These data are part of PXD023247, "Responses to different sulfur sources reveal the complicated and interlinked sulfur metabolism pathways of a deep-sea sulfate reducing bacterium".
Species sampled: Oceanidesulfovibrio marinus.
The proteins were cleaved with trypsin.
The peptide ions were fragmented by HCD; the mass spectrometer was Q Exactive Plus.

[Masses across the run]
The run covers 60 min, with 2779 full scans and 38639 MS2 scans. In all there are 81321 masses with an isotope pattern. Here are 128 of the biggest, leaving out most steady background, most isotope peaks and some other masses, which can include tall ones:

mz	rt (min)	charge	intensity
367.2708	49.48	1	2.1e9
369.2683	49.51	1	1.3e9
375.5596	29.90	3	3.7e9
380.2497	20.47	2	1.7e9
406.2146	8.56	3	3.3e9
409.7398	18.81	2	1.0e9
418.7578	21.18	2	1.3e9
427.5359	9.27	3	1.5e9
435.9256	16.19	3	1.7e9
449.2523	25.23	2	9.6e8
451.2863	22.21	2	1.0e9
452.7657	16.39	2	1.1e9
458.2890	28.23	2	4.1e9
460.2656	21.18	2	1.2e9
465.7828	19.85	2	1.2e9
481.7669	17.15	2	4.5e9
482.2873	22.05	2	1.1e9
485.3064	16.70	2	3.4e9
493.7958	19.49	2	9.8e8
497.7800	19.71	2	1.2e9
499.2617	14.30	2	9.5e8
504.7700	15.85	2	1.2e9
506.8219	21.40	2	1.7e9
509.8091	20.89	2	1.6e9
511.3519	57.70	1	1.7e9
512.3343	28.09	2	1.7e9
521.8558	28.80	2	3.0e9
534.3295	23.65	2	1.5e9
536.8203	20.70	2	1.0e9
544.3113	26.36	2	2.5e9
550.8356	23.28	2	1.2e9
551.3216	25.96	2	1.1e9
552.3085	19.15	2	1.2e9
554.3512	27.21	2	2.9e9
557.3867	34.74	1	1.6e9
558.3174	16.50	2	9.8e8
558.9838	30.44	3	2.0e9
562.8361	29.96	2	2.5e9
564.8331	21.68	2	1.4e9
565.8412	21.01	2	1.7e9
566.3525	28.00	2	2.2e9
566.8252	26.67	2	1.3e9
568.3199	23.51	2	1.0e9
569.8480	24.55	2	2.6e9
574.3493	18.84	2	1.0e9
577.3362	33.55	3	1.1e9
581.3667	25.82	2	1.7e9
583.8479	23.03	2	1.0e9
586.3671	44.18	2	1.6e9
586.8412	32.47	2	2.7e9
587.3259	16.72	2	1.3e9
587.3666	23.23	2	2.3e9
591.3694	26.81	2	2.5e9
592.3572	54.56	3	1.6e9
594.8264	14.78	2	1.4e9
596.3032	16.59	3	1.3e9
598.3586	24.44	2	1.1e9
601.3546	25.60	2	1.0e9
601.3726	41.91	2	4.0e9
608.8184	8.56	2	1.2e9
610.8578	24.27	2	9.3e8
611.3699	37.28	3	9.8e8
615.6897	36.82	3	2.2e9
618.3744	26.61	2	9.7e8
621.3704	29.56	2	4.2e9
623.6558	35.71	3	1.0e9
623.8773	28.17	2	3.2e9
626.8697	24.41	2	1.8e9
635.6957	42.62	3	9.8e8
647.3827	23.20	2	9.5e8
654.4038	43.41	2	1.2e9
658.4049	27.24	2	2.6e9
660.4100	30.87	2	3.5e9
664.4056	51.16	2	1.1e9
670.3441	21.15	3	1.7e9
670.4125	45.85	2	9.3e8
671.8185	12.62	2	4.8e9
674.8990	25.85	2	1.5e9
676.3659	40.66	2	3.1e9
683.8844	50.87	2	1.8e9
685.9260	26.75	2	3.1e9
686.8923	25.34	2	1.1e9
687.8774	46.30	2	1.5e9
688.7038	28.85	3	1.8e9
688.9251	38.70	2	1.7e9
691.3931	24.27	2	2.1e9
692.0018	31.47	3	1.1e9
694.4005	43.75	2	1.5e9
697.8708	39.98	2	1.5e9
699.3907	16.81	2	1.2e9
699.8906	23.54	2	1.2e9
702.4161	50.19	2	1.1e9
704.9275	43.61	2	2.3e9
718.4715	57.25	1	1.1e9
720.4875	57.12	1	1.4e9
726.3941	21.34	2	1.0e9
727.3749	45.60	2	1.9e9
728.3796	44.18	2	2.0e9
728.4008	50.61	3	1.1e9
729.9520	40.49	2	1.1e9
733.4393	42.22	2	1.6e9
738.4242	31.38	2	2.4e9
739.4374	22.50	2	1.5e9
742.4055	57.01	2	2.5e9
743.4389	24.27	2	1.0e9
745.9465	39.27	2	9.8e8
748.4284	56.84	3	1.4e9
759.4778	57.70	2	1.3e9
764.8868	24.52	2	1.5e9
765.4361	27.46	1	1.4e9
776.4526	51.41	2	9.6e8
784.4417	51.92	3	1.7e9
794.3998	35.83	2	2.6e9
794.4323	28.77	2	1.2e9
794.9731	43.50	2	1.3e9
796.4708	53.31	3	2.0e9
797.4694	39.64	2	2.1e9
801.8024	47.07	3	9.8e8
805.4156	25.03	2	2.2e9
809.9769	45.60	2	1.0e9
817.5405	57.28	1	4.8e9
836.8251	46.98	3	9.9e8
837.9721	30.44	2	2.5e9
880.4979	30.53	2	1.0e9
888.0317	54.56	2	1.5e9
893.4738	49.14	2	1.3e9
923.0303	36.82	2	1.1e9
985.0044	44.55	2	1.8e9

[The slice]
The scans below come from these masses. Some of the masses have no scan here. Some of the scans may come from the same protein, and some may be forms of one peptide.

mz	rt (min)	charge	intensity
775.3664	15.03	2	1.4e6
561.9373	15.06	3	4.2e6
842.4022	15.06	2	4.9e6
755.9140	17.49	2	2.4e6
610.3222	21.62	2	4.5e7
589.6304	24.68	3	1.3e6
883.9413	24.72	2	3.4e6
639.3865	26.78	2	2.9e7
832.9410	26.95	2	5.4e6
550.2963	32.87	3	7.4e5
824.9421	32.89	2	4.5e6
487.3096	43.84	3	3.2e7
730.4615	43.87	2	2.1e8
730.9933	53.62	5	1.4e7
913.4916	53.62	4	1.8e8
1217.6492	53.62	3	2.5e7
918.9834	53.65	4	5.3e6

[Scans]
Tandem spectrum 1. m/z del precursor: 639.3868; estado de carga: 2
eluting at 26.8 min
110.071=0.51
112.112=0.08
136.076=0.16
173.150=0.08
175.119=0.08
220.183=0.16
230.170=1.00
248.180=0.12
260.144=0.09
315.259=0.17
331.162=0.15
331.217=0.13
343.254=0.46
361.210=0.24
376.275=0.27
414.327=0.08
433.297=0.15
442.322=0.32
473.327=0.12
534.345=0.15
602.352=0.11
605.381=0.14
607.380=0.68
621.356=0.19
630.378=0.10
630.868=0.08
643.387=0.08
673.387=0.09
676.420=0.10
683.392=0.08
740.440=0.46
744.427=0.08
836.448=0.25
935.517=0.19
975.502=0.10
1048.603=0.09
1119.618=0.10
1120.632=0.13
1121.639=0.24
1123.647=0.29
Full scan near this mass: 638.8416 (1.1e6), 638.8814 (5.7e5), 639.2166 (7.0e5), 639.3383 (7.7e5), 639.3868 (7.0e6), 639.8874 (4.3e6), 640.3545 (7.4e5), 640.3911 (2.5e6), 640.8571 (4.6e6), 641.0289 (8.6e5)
Likeliest peptide: (+229.16)-LVC(+57.02)AATGK(+229.16)
Chance of being right: 99%
Explained peaks: cleaved tag at 230.170, b1 at 343.254, b2 at 442.322, y1 at 376.275, y6 at 836.448, y7 at 935.517, a1 at 315.259, y2 at 433.297, y3 at 534.345, y4 at 605.381, b3 at 602.352, prec-H2O^2+ at 630.378, y5 at 676.420, b4 at 673.387, prec-NH3^2+ at 630.868, b5 at 744.427, a2 at 414.327

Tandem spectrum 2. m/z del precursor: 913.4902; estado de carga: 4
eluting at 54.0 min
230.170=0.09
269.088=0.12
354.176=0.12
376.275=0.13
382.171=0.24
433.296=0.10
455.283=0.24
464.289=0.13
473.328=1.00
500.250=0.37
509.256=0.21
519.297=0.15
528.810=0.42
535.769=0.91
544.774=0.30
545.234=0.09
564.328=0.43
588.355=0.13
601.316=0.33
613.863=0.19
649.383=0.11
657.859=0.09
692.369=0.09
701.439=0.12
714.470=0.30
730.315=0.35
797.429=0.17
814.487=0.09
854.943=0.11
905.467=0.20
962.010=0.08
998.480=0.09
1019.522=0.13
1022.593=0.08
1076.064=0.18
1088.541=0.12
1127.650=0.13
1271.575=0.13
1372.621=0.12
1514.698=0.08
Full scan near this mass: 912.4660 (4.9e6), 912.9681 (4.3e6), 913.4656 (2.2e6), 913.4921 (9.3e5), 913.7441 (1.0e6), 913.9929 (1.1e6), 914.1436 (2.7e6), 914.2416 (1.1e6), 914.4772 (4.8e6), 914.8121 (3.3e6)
Likeliest peptide: (+229.16)-STTPDGQTALLSVIDITDGNATLDGNHPLAGK(+229.16)
Chance of being right: 90%
Explained peaks: y5 at 714.470, y16^2+ at 905.467, y19^2+ at 1076.064, y14^2+ at 797.429, b3 at 519.297, y18^2+ at 1019.522, y1 at 376.275, b9 at 1088.541, y15^2+ at 854.943, y2 at 433.296, cleaved tag at 230.170, y17^2+ at 962.010, y8 at 1022.593
Another precursor seems to contribute: (+229.16)-ALIAESLEAVAATGTDGTAWGDVHR (3+), giving b6 at 814.487, y9 at 998.480, b9 at 1127.650, y12 at 1271.575, y13 at 1372.621, y15 at 1514.698

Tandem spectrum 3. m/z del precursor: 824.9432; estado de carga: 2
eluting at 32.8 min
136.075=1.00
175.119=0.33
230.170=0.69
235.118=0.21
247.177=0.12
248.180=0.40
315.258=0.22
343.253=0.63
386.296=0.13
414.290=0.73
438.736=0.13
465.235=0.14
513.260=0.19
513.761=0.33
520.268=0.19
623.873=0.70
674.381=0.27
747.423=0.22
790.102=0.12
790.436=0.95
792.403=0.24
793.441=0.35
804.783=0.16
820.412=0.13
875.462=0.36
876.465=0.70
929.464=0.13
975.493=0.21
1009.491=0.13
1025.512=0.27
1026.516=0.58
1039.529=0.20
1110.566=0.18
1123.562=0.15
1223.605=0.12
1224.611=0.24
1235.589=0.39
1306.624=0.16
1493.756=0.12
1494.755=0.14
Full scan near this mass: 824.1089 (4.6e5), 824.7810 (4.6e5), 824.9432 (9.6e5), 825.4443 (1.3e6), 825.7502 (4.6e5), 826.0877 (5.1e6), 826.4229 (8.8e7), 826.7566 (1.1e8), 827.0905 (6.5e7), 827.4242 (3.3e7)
Likeliest peptide: (+229.16)-LAPYGEDAETVVR
Chance of being right: 90%
Explained peaks: Y immonium at 136.075, b2 at 414.290, cleaved tag at 230.170, b1 at 343.253, y11 at 1235.589, y1 at 175.119, y6 at 674.381, a1 at 315.258, b7 at 975.493, y12 at 1306.624, a2 at 386.296

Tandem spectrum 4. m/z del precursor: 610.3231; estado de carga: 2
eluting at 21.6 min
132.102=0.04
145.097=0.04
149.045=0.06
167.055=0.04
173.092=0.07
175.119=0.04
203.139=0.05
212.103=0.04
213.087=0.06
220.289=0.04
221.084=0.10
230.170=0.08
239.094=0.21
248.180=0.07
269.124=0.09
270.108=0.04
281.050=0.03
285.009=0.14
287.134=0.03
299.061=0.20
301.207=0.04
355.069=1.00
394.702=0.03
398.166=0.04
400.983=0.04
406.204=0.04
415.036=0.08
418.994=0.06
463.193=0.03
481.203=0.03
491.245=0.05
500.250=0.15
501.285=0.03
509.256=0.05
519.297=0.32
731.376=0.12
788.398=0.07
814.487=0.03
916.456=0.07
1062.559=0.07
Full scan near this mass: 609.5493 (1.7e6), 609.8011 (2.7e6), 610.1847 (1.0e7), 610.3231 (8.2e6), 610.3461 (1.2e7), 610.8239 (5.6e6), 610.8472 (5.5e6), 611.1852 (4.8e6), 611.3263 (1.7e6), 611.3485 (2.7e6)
Likeliest peptide: (+229.16)-STTPDGQTAL
Chance of being right: 99%
Explained peaks: b3 at 519.297, b5 at 731.376, cleaved tag at 230.170, b6 at 788.398, b7 at 916.456, y2 at 203.139, y1 at 132.102, b3-H2O at 501.285

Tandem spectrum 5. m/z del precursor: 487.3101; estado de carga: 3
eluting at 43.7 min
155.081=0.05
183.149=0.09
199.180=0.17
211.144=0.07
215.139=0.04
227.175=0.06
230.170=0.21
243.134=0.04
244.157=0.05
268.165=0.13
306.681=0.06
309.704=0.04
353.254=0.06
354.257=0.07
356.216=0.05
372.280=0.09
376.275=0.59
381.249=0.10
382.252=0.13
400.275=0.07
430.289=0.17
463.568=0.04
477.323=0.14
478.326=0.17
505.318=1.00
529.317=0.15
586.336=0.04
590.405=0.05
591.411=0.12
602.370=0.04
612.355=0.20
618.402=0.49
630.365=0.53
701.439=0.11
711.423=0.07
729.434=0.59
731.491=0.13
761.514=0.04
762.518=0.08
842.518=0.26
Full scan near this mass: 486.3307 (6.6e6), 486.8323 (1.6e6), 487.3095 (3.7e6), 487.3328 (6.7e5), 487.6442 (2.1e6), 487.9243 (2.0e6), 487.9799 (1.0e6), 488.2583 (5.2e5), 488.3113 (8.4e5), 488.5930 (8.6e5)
Likeliest peptide: (+229.16)-GIETVLIEK(+229.16)
Chance of being right: 99%
Explained peaks: y2 at 505.318, y1 at 376.275, b5 at 729.434, b4 at 630.365, y3 at 618.402, b6 at 842.518, cleaved tag at 230.170, b4-H2O at 612.355, internal LI-CO at 199.180, b3 at 529.317, y4 at 731.491, a5 at 701.439, a2 at 372.280, b2 at 400.275, b5-H2O at 711.423, internal LI at 227.175, internal LIE at 356.216, y2-H2O^2+ at 244.157, internal IE-CO at 215.139, internal IE at 243.134, y3^2+ at 309.704, a4 at 602.370

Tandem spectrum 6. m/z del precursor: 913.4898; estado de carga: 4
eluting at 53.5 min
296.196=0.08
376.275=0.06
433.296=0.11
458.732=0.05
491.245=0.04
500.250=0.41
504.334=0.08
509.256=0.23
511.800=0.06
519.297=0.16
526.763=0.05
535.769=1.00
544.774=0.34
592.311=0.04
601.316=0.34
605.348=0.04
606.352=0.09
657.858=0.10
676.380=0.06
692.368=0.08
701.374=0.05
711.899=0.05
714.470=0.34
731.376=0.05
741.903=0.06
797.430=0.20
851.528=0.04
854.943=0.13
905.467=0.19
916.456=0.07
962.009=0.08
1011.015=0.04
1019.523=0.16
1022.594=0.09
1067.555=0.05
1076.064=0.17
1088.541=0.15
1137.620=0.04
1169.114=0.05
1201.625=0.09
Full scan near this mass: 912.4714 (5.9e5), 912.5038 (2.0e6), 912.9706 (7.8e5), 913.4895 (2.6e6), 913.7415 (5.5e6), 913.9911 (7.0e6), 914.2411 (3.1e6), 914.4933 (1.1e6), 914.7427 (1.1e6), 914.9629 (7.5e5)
The same precursor as scan 2. Shared peaks include scan 2's y5, y8, y14^2+, y15^2+, y16^2+, y17^2+, y18^2+ and y19^2+.
Likeliest peptide: (+229.16)-STTPDGQTALLSVIDITDGNATLDGNHPLAGK(+229.16)
Chance of being right: 99%
Explained peaks: y5 at 714.470, y14^2+ at 797.430, y16^2+ at 905.467, y19^2+ at 1076.064, b3 at 519.297, y18^2+ at 1019.523, b9 at 1088.541, y15^2+ at 854.943, y2 at 433.296, b10 at 1201.625, y8 at 1022.594, y17^2+ at 962.009, y3 at 504.334, b7 at 916.456, y1 at 376.275, y8^2+ at 511.800, y11^2+ at 676.380, y19-NH3^2+ at 1067.555, b5 at 731.376, y12^2+ at 711.899, y21^2+ at 1169.114, y6 at 851.528, y18-NH3^2+ at 1011.015, y9 at 1137.620

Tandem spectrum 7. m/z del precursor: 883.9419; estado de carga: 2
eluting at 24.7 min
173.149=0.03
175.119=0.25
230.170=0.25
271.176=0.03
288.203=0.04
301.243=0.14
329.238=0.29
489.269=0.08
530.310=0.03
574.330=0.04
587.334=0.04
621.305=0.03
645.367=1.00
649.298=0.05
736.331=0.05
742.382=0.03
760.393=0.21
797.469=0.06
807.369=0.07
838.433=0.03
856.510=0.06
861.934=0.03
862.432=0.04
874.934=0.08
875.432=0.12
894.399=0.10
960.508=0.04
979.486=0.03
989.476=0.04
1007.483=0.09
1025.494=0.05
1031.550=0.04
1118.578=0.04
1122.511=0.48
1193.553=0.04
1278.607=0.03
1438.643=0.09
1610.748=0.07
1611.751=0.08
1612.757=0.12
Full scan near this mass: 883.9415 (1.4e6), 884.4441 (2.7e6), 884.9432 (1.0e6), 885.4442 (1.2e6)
Likeliest peptide: (+229.16)-VC(+57.02)C(+57.02)SASIN(+0.98)AANTIR
Chance of being right: 99%
Explained peaks: y6 at 645.367, b8 at 1122.511, b1 at 329.238, cleaved tag at 230.170, y1 at 175.119, y7 at 760.393, a1 at 301.243, prec-NH3^2+ at 875.432, b6 at 894.399, b7 at 1007.483, y13 at 1438.643, b2 at 489.269, prec-H2O^2+ at 874.934, b5 at 807.369, b4 at 736.331, b3 at 649.298, y2 at 288.203, y9 at 960.508, b9 at 1193.553, b7-H2O at 989.476, y11 at 1118.578, y5 at 574.330, y10 at 1031.550, y2-NH3 at 271.176, y12 at 1278.607, y7-H2O at 742.382, a7 at 979.486, a3 at 621.305

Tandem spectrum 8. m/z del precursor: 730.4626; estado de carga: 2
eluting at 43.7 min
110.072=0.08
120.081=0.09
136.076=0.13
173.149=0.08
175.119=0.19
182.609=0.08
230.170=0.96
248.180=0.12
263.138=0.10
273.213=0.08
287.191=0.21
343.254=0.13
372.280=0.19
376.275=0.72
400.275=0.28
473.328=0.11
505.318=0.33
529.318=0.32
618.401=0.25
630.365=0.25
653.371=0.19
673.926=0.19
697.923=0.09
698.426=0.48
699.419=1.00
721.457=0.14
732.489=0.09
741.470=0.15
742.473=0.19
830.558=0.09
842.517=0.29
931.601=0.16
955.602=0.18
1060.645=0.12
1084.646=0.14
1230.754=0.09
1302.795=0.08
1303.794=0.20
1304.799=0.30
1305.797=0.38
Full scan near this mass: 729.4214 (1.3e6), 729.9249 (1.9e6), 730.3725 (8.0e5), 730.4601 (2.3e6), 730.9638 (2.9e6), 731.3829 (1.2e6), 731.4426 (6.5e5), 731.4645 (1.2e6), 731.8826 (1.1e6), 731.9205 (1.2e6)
Same neutral mass as scan 5, in a different charge state and at about the same time. Shared peaks include that scan's b2, b3, b4, b6, y1, y2 and y3.
Likeliest peptide: (+229.16)-GIETVLIEK(+229.16)
Chance of being right: 99%
Explained peaks: cleaved tag at 230.170, y1 at 376.275, y2 at 505.318, b3 at 529.318, b6 at 842.517, b2 at 400.275, b4 at 630.365, y3 at 618.401, b1 at 287.191, a2 at 372.280, b7 at 955.602, y6 at 931.601, prec-H2O^2+ at 721.457, b8 at 1084.646, y7 at 1060.645, y5 at 830.558

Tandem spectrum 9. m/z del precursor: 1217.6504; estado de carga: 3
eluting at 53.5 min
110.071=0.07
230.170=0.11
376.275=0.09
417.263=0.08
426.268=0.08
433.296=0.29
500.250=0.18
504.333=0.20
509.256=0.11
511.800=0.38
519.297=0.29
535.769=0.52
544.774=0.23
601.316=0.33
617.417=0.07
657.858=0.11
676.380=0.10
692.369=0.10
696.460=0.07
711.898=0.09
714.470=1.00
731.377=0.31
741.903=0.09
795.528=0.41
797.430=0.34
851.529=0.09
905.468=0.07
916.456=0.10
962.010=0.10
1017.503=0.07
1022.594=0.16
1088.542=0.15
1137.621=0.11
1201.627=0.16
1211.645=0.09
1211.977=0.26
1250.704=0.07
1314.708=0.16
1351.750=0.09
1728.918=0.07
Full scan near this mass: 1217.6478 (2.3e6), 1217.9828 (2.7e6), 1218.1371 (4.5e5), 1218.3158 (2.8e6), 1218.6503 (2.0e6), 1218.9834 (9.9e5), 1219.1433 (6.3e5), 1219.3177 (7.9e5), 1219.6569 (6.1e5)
The same neutral mass as scan 6, at another charge and at about the same time. Recurring here: that scan's y8, y8^2+, y9, y11^2+, y12^2+, y14^2+, y16^2+ and y17^2+.
Likeliest peptide: (+229.16)-STTPDGQTALLSVIDITDGNATLDGNHPLAGK(+229.16)
Chance of being right: 99%
Explained peaks: y5 at 714.470, y8^2+ at 511.800, y14^2+ at 797.430, b5 at 731.377, y2 at 433.296, b3 at 519.297, prec-NH3^3+ at 1211.977, y3 at 504.333, b10 at 1201.627, y8 at 1022.594, b11 at 1314.708, b9 at 1088.542, y9 at 1137.621, cleaved tag at 230.170, y11^2+ at 676.380, b7 at 916.456, y17^2+ at 962.010, y11 at 1351.750, y6 at 851.529, prec-H2O^3+ at 1211.645, y12^2+ at 711.898, y1 at 376.275, y6^2+ at 426.268, y10 at 1250.704, b15 at 1728.918, H immonium at 110.071, b8 at 1017.503, y4 at 617.417, y16^2+ at 905.468

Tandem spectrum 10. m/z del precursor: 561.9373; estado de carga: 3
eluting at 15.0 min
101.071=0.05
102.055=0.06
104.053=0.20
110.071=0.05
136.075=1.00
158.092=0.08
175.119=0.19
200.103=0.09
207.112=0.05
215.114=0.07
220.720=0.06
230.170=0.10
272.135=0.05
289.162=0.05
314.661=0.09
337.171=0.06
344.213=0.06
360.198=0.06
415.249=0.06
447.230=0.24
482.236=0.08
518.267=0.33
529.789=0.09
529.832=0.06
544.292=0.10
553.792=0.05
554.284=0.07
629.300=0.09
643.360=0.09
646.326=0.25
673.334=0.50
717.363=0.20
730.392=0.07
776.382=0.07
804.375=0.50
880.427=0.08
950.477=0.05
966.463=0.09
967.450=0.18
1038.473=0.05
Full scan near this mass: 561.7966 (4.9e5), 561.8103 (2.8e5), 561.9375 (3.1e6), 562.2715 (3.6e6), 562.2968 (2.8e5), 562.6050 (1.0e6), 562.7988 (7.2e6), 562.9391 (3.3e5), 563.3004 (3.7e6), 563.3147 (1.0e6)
Likeliest peptide: (+229.16)-GQEEMYAQASANR
Chance of being right: 99%
Explained peaks: Y immonium at 136.075, b5 at 804.375, b4 at 673.334, y5 at 518.267, y6 at 646.326, y4 at 447.230, M immonium at 104.053, y7 at 717.363, y1 at 175.119, b3 at 544.292, cleaved tag at 230.170, internal AQ at 200.103, y6-NH3 at 629.300, y6-H2O^2+ at 314.661, y8 at 880.427, y1-NH3 at 158.092, y4-H2O^2+ at 215.114, a5 at 776.382, y3 at 360.198, b2 at 415.249, E immonium at 102.055, Q immonium at 101.071, y2-NH3 at 272.135, b7 at 1038.473, y2 at 289.162
Another precursor seems to contribute: (+229.16)-NLGESYGR (2+), giving y4 at 482.236, b4 at 643.360, b5 at 730.392, b7 at 950.477

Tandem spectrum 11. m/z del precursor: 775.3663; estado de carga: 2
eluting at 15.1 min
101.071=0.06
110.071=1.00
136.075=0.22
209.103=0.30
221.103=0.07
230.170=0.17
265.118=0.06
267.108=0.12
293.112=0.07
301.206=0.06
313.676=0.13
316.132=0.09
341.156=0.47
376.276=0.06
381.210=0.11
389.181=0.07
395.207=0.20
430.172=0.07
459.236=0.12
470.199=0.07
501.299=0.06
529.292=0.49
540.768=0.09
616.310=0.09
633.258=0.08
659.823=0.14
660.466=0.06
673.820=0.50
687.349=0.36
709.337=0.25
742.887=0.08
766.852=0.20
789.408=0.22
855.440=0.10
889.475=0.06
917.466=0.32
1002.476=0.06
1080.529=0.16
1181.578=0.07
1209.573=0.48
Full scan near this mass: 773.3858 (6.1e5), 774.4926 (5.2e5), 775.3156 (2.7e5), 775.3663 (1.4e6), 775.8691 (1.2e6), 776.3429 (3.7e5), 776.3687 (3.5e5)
Likeliest peptide: (+229.16)-AGGNPYQYEHAN
Chance of being right: 99%
Explained peaks: H immonium at 110.071, b10^2+ at 673.820, b4 at 529.292, b9 at 1209.573, y3 at 341.156, b7 at 917.466, internal HA at 209.103, b11^2+ at 709.337, b6 at 789.408, Y immonium at 136.075, prec-NH3^2+ at 766.852, cleaved tag at 230.170, b8 at 1080.529, internal EH at 267.108, y5 at 633.258, y4 at 470.199, internal YE at 293.112, internal YEH at 430.172, internal PYQ at 389.181, a9 at 1181.578, internal YE-CO at 265.118, a7 at 889.475, a4 at 501.299, b1 at 301.206, Q immonium at 101.071

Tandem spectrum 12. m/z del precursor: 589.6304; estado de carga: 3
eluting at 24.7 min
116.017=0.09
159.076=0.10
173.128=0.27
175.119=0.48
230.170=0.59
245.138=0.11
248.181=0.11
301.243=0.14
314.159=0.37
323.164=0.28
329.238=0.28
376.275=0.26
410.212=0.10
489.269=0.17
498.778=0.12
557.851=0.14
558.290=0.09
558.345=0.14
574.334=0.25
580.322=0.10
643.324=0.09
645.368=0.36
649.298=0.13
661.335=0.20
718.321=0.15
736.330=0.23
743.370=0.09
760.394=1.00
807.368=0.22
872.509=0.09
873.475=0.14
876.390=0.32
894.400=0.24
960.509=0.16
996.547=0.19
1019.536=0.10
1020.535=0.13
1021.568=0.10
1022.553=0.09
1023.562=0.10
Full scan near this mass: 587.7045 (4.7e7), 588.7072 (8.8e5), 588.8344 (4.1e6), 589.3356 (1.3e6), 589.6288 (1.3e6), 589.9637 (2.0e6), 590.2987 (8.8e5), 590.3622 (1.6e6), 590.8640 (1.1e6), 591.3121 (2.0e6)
Same neutral mass as scan 7, at another charge and at about the same time. Recurring here: that scan's b4, b5, b6, y1, y5, y6, y7 and y9.
Likeliest peptide: (+229.16)-VC(+57.02)C(+57.02)SASIN(+0.98)AANTIR
Chance of being right: 98%
Explained peaks: y7 at 760.394, cleaved tag at 230.170, y1 at 175.119, y6 at 645.368, b6-H2O at 876.390, b1 at 329.238, y5 at 574.334, b6 at 894.400, b4 at 736.330, b5 at 807.368, b2 at 489.269, y9 at 960.509, b4-H2O at 718.321, y8 at 873.475, a1 at 301.243, b3 at 649.298, internal SA at 159.076, y7-NH3 at 743.370

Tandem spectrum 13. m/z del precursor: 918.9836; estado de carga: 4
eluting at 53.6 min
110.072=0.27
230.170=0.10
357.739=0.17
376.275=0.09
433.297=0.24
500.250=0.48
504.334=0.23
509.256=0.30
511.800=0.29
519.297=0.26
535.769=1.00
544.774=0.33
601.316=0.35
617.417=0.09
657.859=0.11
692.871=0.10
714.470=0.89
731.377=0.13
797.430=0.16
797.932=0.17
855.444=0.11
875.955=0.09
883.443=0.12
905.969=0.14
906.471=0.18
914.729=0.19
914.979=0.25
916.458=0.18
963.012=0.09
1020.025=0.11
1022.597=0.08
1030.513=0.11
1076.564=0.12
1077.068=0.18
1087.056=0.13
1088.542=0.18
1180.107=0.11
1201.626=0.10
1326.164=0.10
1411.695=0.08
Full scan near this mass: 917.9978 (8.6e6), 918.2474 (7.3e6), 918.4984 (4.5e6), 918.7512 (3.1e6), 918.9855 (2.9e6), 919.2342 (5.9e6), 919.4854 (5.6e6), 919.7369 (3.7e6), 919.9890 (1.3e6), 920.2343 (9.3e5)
Likeliest peptide: (+229.16)-STTPDGQTALLSVIDITDGNATLDGNHPLAGK(+229.16) + a sodium ion in place of a proton (+21.982 Da) (site open)
Chance of being right: 40%
Explained peaks: y5 at 714.470, y8^2+ at 511.800, H immonium at 110.072, b3 at 519.297, prec-NH3^4+ M+1 at 914.979, y2 at 433.297, y3 at 504.334, prec-NH3^4+ at 914.729, b9 at 1088.542, b7 at 916.458, y5^2+ at 357.739, y14^2+ M+1 at 797.932, y14^2+ at 797.430, y19^2+ at 1087.056, b5 at 731.377, y18^2+ at 1030.513, y21^2+ at 1180.107, cleaved tag at 230.170, b10 at 1201.626, y4 at 617.417, y1 at 376.275, y8 at 1022.597

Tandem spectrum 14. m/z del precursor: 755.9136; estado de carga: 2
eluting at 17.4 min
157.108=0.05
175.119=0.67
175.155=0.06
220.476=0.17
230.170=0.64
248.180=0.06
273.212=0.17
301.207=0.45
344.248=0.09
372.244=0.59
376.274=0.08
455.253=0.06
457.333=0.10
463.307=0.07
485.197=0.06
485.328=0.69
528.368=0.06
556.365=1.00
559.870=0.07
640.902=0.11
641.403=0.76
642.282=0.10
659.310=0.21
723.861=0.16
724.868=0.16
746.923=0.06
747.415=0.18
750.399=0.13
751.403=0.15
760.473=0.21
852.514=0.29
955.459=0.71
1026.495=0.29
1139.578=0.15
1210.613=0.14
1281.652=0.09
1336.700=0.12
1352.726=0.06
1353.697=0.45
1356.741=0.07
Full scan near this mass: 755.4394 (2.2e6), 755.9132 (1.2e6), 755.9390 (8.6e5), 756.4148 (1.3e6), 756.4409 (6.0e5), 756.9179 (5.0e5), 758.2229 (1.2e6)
Likeliest peptide: (+229.16)-AALAPAQPSGQDR
Chance of being right: 99%
Explained peaks: b4 at 556.365, y9 at 955.459, b3 at 485.328, y1 at 175.119, cleaved tag at 230.170, b2 at 372.244, b1 at 301.207, y10 at 1026.495, b7 at 852.514, y6 at 659.310, a1 at 273.212, y11 at 1139.578, y12 at 1210.613, b12 at 1336.700, a3 at 457.333, y6-NH3 at 642.282, a2 at 344.248, a4 at 528.368, internal PSGQD at 485.197, y1-H2O at 157.108

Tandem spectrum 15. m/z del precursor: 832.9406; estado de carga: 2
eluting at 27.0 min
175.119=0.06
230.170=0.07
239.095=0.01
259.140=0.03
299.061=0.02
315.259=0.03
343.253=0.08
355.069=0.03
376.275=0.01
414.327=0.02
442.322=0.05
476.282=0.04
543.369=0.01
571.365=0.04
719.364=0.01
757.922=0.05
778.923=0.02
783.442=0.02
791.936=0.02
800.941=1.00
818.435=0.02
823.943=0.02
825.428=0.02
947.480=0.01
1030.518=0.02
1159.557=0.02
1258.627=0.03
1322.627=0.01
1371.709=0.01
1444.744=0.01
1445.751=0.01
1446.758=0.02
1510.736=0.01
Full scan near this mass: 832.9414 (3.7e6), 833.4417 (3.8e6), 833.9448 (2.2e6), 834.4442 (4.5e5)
Likeliest peptide: (+229.16)-LVEM(+15.99)EVGGETVTR
Chance of being right: 99%
Explained peaks: prec-CH4SO^2+ at 800.941, b1 at 343.253, cleaved tag at 230.170, y1 at 175.119, b2 at 442.322, b3 at 571.365, y4 at 476.282, a1 at 315.259, y12-CH4SO at 1258.627, y2-NH3 at 259.140, y8 at 818.435, a2 at 414.327, y11-CH4SO at 1159.557, y10-CH4SO at 1030.518, b5-CH4SO at 783.442, y12 at 1322.627, y7 at 719.364, a3 at 543.369, b11-H2O at 1371.709, y9 at 947.480

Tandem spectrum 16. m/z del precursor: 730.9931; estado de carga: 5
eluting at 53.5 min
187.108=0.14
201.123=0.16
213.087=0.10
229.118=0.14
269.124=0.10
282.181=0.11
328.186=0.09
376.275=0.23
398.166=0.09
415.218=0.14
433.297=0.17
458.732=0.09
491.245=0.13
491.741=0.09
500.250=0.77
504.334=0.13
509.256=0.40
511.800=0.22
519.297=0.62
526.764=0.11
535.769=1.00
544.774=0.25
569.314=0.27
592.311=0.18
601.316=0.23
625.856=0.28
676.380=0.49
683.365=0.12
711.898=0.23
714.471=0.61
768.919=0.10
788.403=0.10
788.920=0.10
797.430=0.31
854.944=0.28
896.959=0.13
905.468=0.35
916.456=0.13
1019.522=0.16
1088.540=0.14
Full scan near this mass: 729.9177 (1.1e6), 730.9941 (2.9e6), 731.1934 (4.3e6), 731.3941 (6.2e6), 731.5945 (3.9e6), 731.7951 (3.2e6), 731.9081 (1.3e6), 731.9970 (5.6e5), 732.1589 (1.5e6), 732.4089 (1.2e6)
Same neutral mass as scan 9, at another charge and at about the same time. The peaks in common include scan 9's y2, y3, y5, y8^2+, y11^2+, y12^2+, y14^2+ and y16^2+.
Likeliest peptide: (+229.16)-STTPDGQTALLSVIDITDGNATLDGNHPLAGK(+229.16)
Chance of being right: 99%
Explained peaks: b3 at 519.297, y5 at 714.471, y11^2+ at 676.380, y16^2+ at 905.468, y14^2+ at 797.430, y10^2+ at 625.856, y15^2+ at 854.944, y9^2+ at 569.314, y12^2+ at 711.898, y1 at 376.275, y8^2+ at 511.800, y2 at 433.297, y18^2+ at 1019.522, internal LS at 201.123, b9 at 1088.540, internal ID at 229.118, internal SV at 187.108, internal SVID at 415.218, y16-NH3^2+ at 896.959, b7 at 916.456, y3 at 504.334, internal PLA at 282.181, y14-NH3^2+ at 788.920, y13^2+ at 768.919, b6 at 788.403, internal PD at 213.087, internal PDGQ at 398.166, internal VID at 328.186

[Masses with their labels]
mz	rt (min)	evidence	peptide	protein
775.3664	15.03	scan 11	(+229.16)-AGGNPYQYEHAN	CoB--CoM heterodisulfide reductase iron-sulfur subunit A family protein (A0ABX6NAY8)
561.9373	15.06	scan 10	(+229.16)-GQEEMYAQASANR	CoB--CoM heterodisulfide reductase iron-sulfur subunit A family protein (A0ABX6NAY8)
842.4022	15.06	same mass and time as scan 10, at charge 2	(+229.16)-GQEEMYAQASANR	CoB--CoM heterodisulfide reductase iron-sulfur subunit A family protein (A0ABX6NAY8)
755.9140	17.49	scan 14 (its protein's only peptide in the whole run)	(+229.16)-AALAPAQPSGQDR	SprA-related family protein (A0ABX6NNK6) (rests on one peptide)
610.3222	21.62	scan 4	(+229.16)-STTPDGQTAL	Peptidyl-prolyl cis-trans isomerase (A0A6P1ZF70)
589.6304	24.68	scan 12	(+229.16)-VC(+57.02)C(+57.02)SASIN(+0.98)AANTIR	CoB--CoM heterodisulfide reductase iron-sulfur subunit A family protein (A0ABX6NAY8)
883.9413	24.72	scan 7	(+229.16)-VC(+57.02)C(+57.02)SASIN(+0.98)AANTIR	CoB--CoM heterodisulfide reductase iron-sulfur subunit A family protein (A0ABX6NAY8)
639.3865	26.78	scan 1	(+229.16)-LVC(+57.02)AATGK(+229.16)	CoB--CoM heterodisulfide reductase iron-sulfur subunit A family protein (A0ABX6NAY8)
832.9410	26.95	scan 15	(+229.16)-LVEM(+15.99)EVGGETVTR	CoB--CoM heterodisulfide reductase iron-sulfur subunit A family protein (A0ABX6NAY8)
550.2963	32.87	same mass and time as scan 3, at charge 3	(+229.16)-LAPYGEDAETVVR	CoB--CoM heterodisulfide reductase iron-sulfur subunit A family protein (A0ABX6NAY8)
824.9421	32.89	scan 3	(+229.16)-LAPYGEDAETVVR	CoB--CoM heterodisulfide reductase iron-sulfur subunit A family protein (A0ABX6NAY8)
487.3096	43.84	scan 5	(+229.16)-GIETVLIEK(+229.16)	CoB--CoM heterodisulfide reductase iron-sulfur subunit A family protein (A0ABX6NAY8)
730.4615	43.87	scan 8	(+229.16)-GIETVLIEK(+229.16)	CoB--CoM heterodisulfide reductase iron-sulfur subunit A family protein (A0ABX6NAY8)
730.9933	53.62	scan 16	(+229.16)-STTPDGQTALLSVIDITDGNATLDGNHPLAGK(+229.16)	Peptidyl-prolyl cis-trans isomerase (A0A6P1ZF70)
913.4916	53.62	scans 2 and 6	(+229.16)-STTPDGQTALLSVIDITDGNATLDGNHPLAGK(+229.16)	Peptidyl-prolyl cis-trans isomerase (A0A6P1ZF70)
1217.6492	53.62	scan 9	(+229.16)-STTPDGQTALLSVIDITDGNATLDGNHPLAGK(+229.16)	Peptidyl-prolyl cis-trans isomerase (A0A6P1ZF70)
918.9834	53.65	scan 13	(+229.16)-STTPDGQTALLSVIDITDGNATLDGNHPLAGK(+229.16), carrying a sodium ion in place of a proton (+21.982 Da) at an undetermined site (only a guess)	Peptidyl-prolyl cis-trans isomerase (A0A6P1ZF70), if the peptide is right

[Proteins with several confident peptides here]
- Scans 1, 3, 5, 7, 8, 10, 11, 12 and 15: 7 peptides of CoB--CoM heterodisulfide reductase iron-sulfur subunit A family protein (E8L03_01880, A0ABX6NAY8). These scans cover residues 110-121, 142-149, 187-195, 209-221, 377-390, 411-423 and 579-591 of its 655 residues.
- Scans 2, 4, 6, 9 and 16: 2 peptides of Peptidyl-prolyl cis-trans isomerase (DQK91_18360, A0A6P1ZF70). These scans cover residues 97-128 of its 140 residues. Scan 13 may belong here too.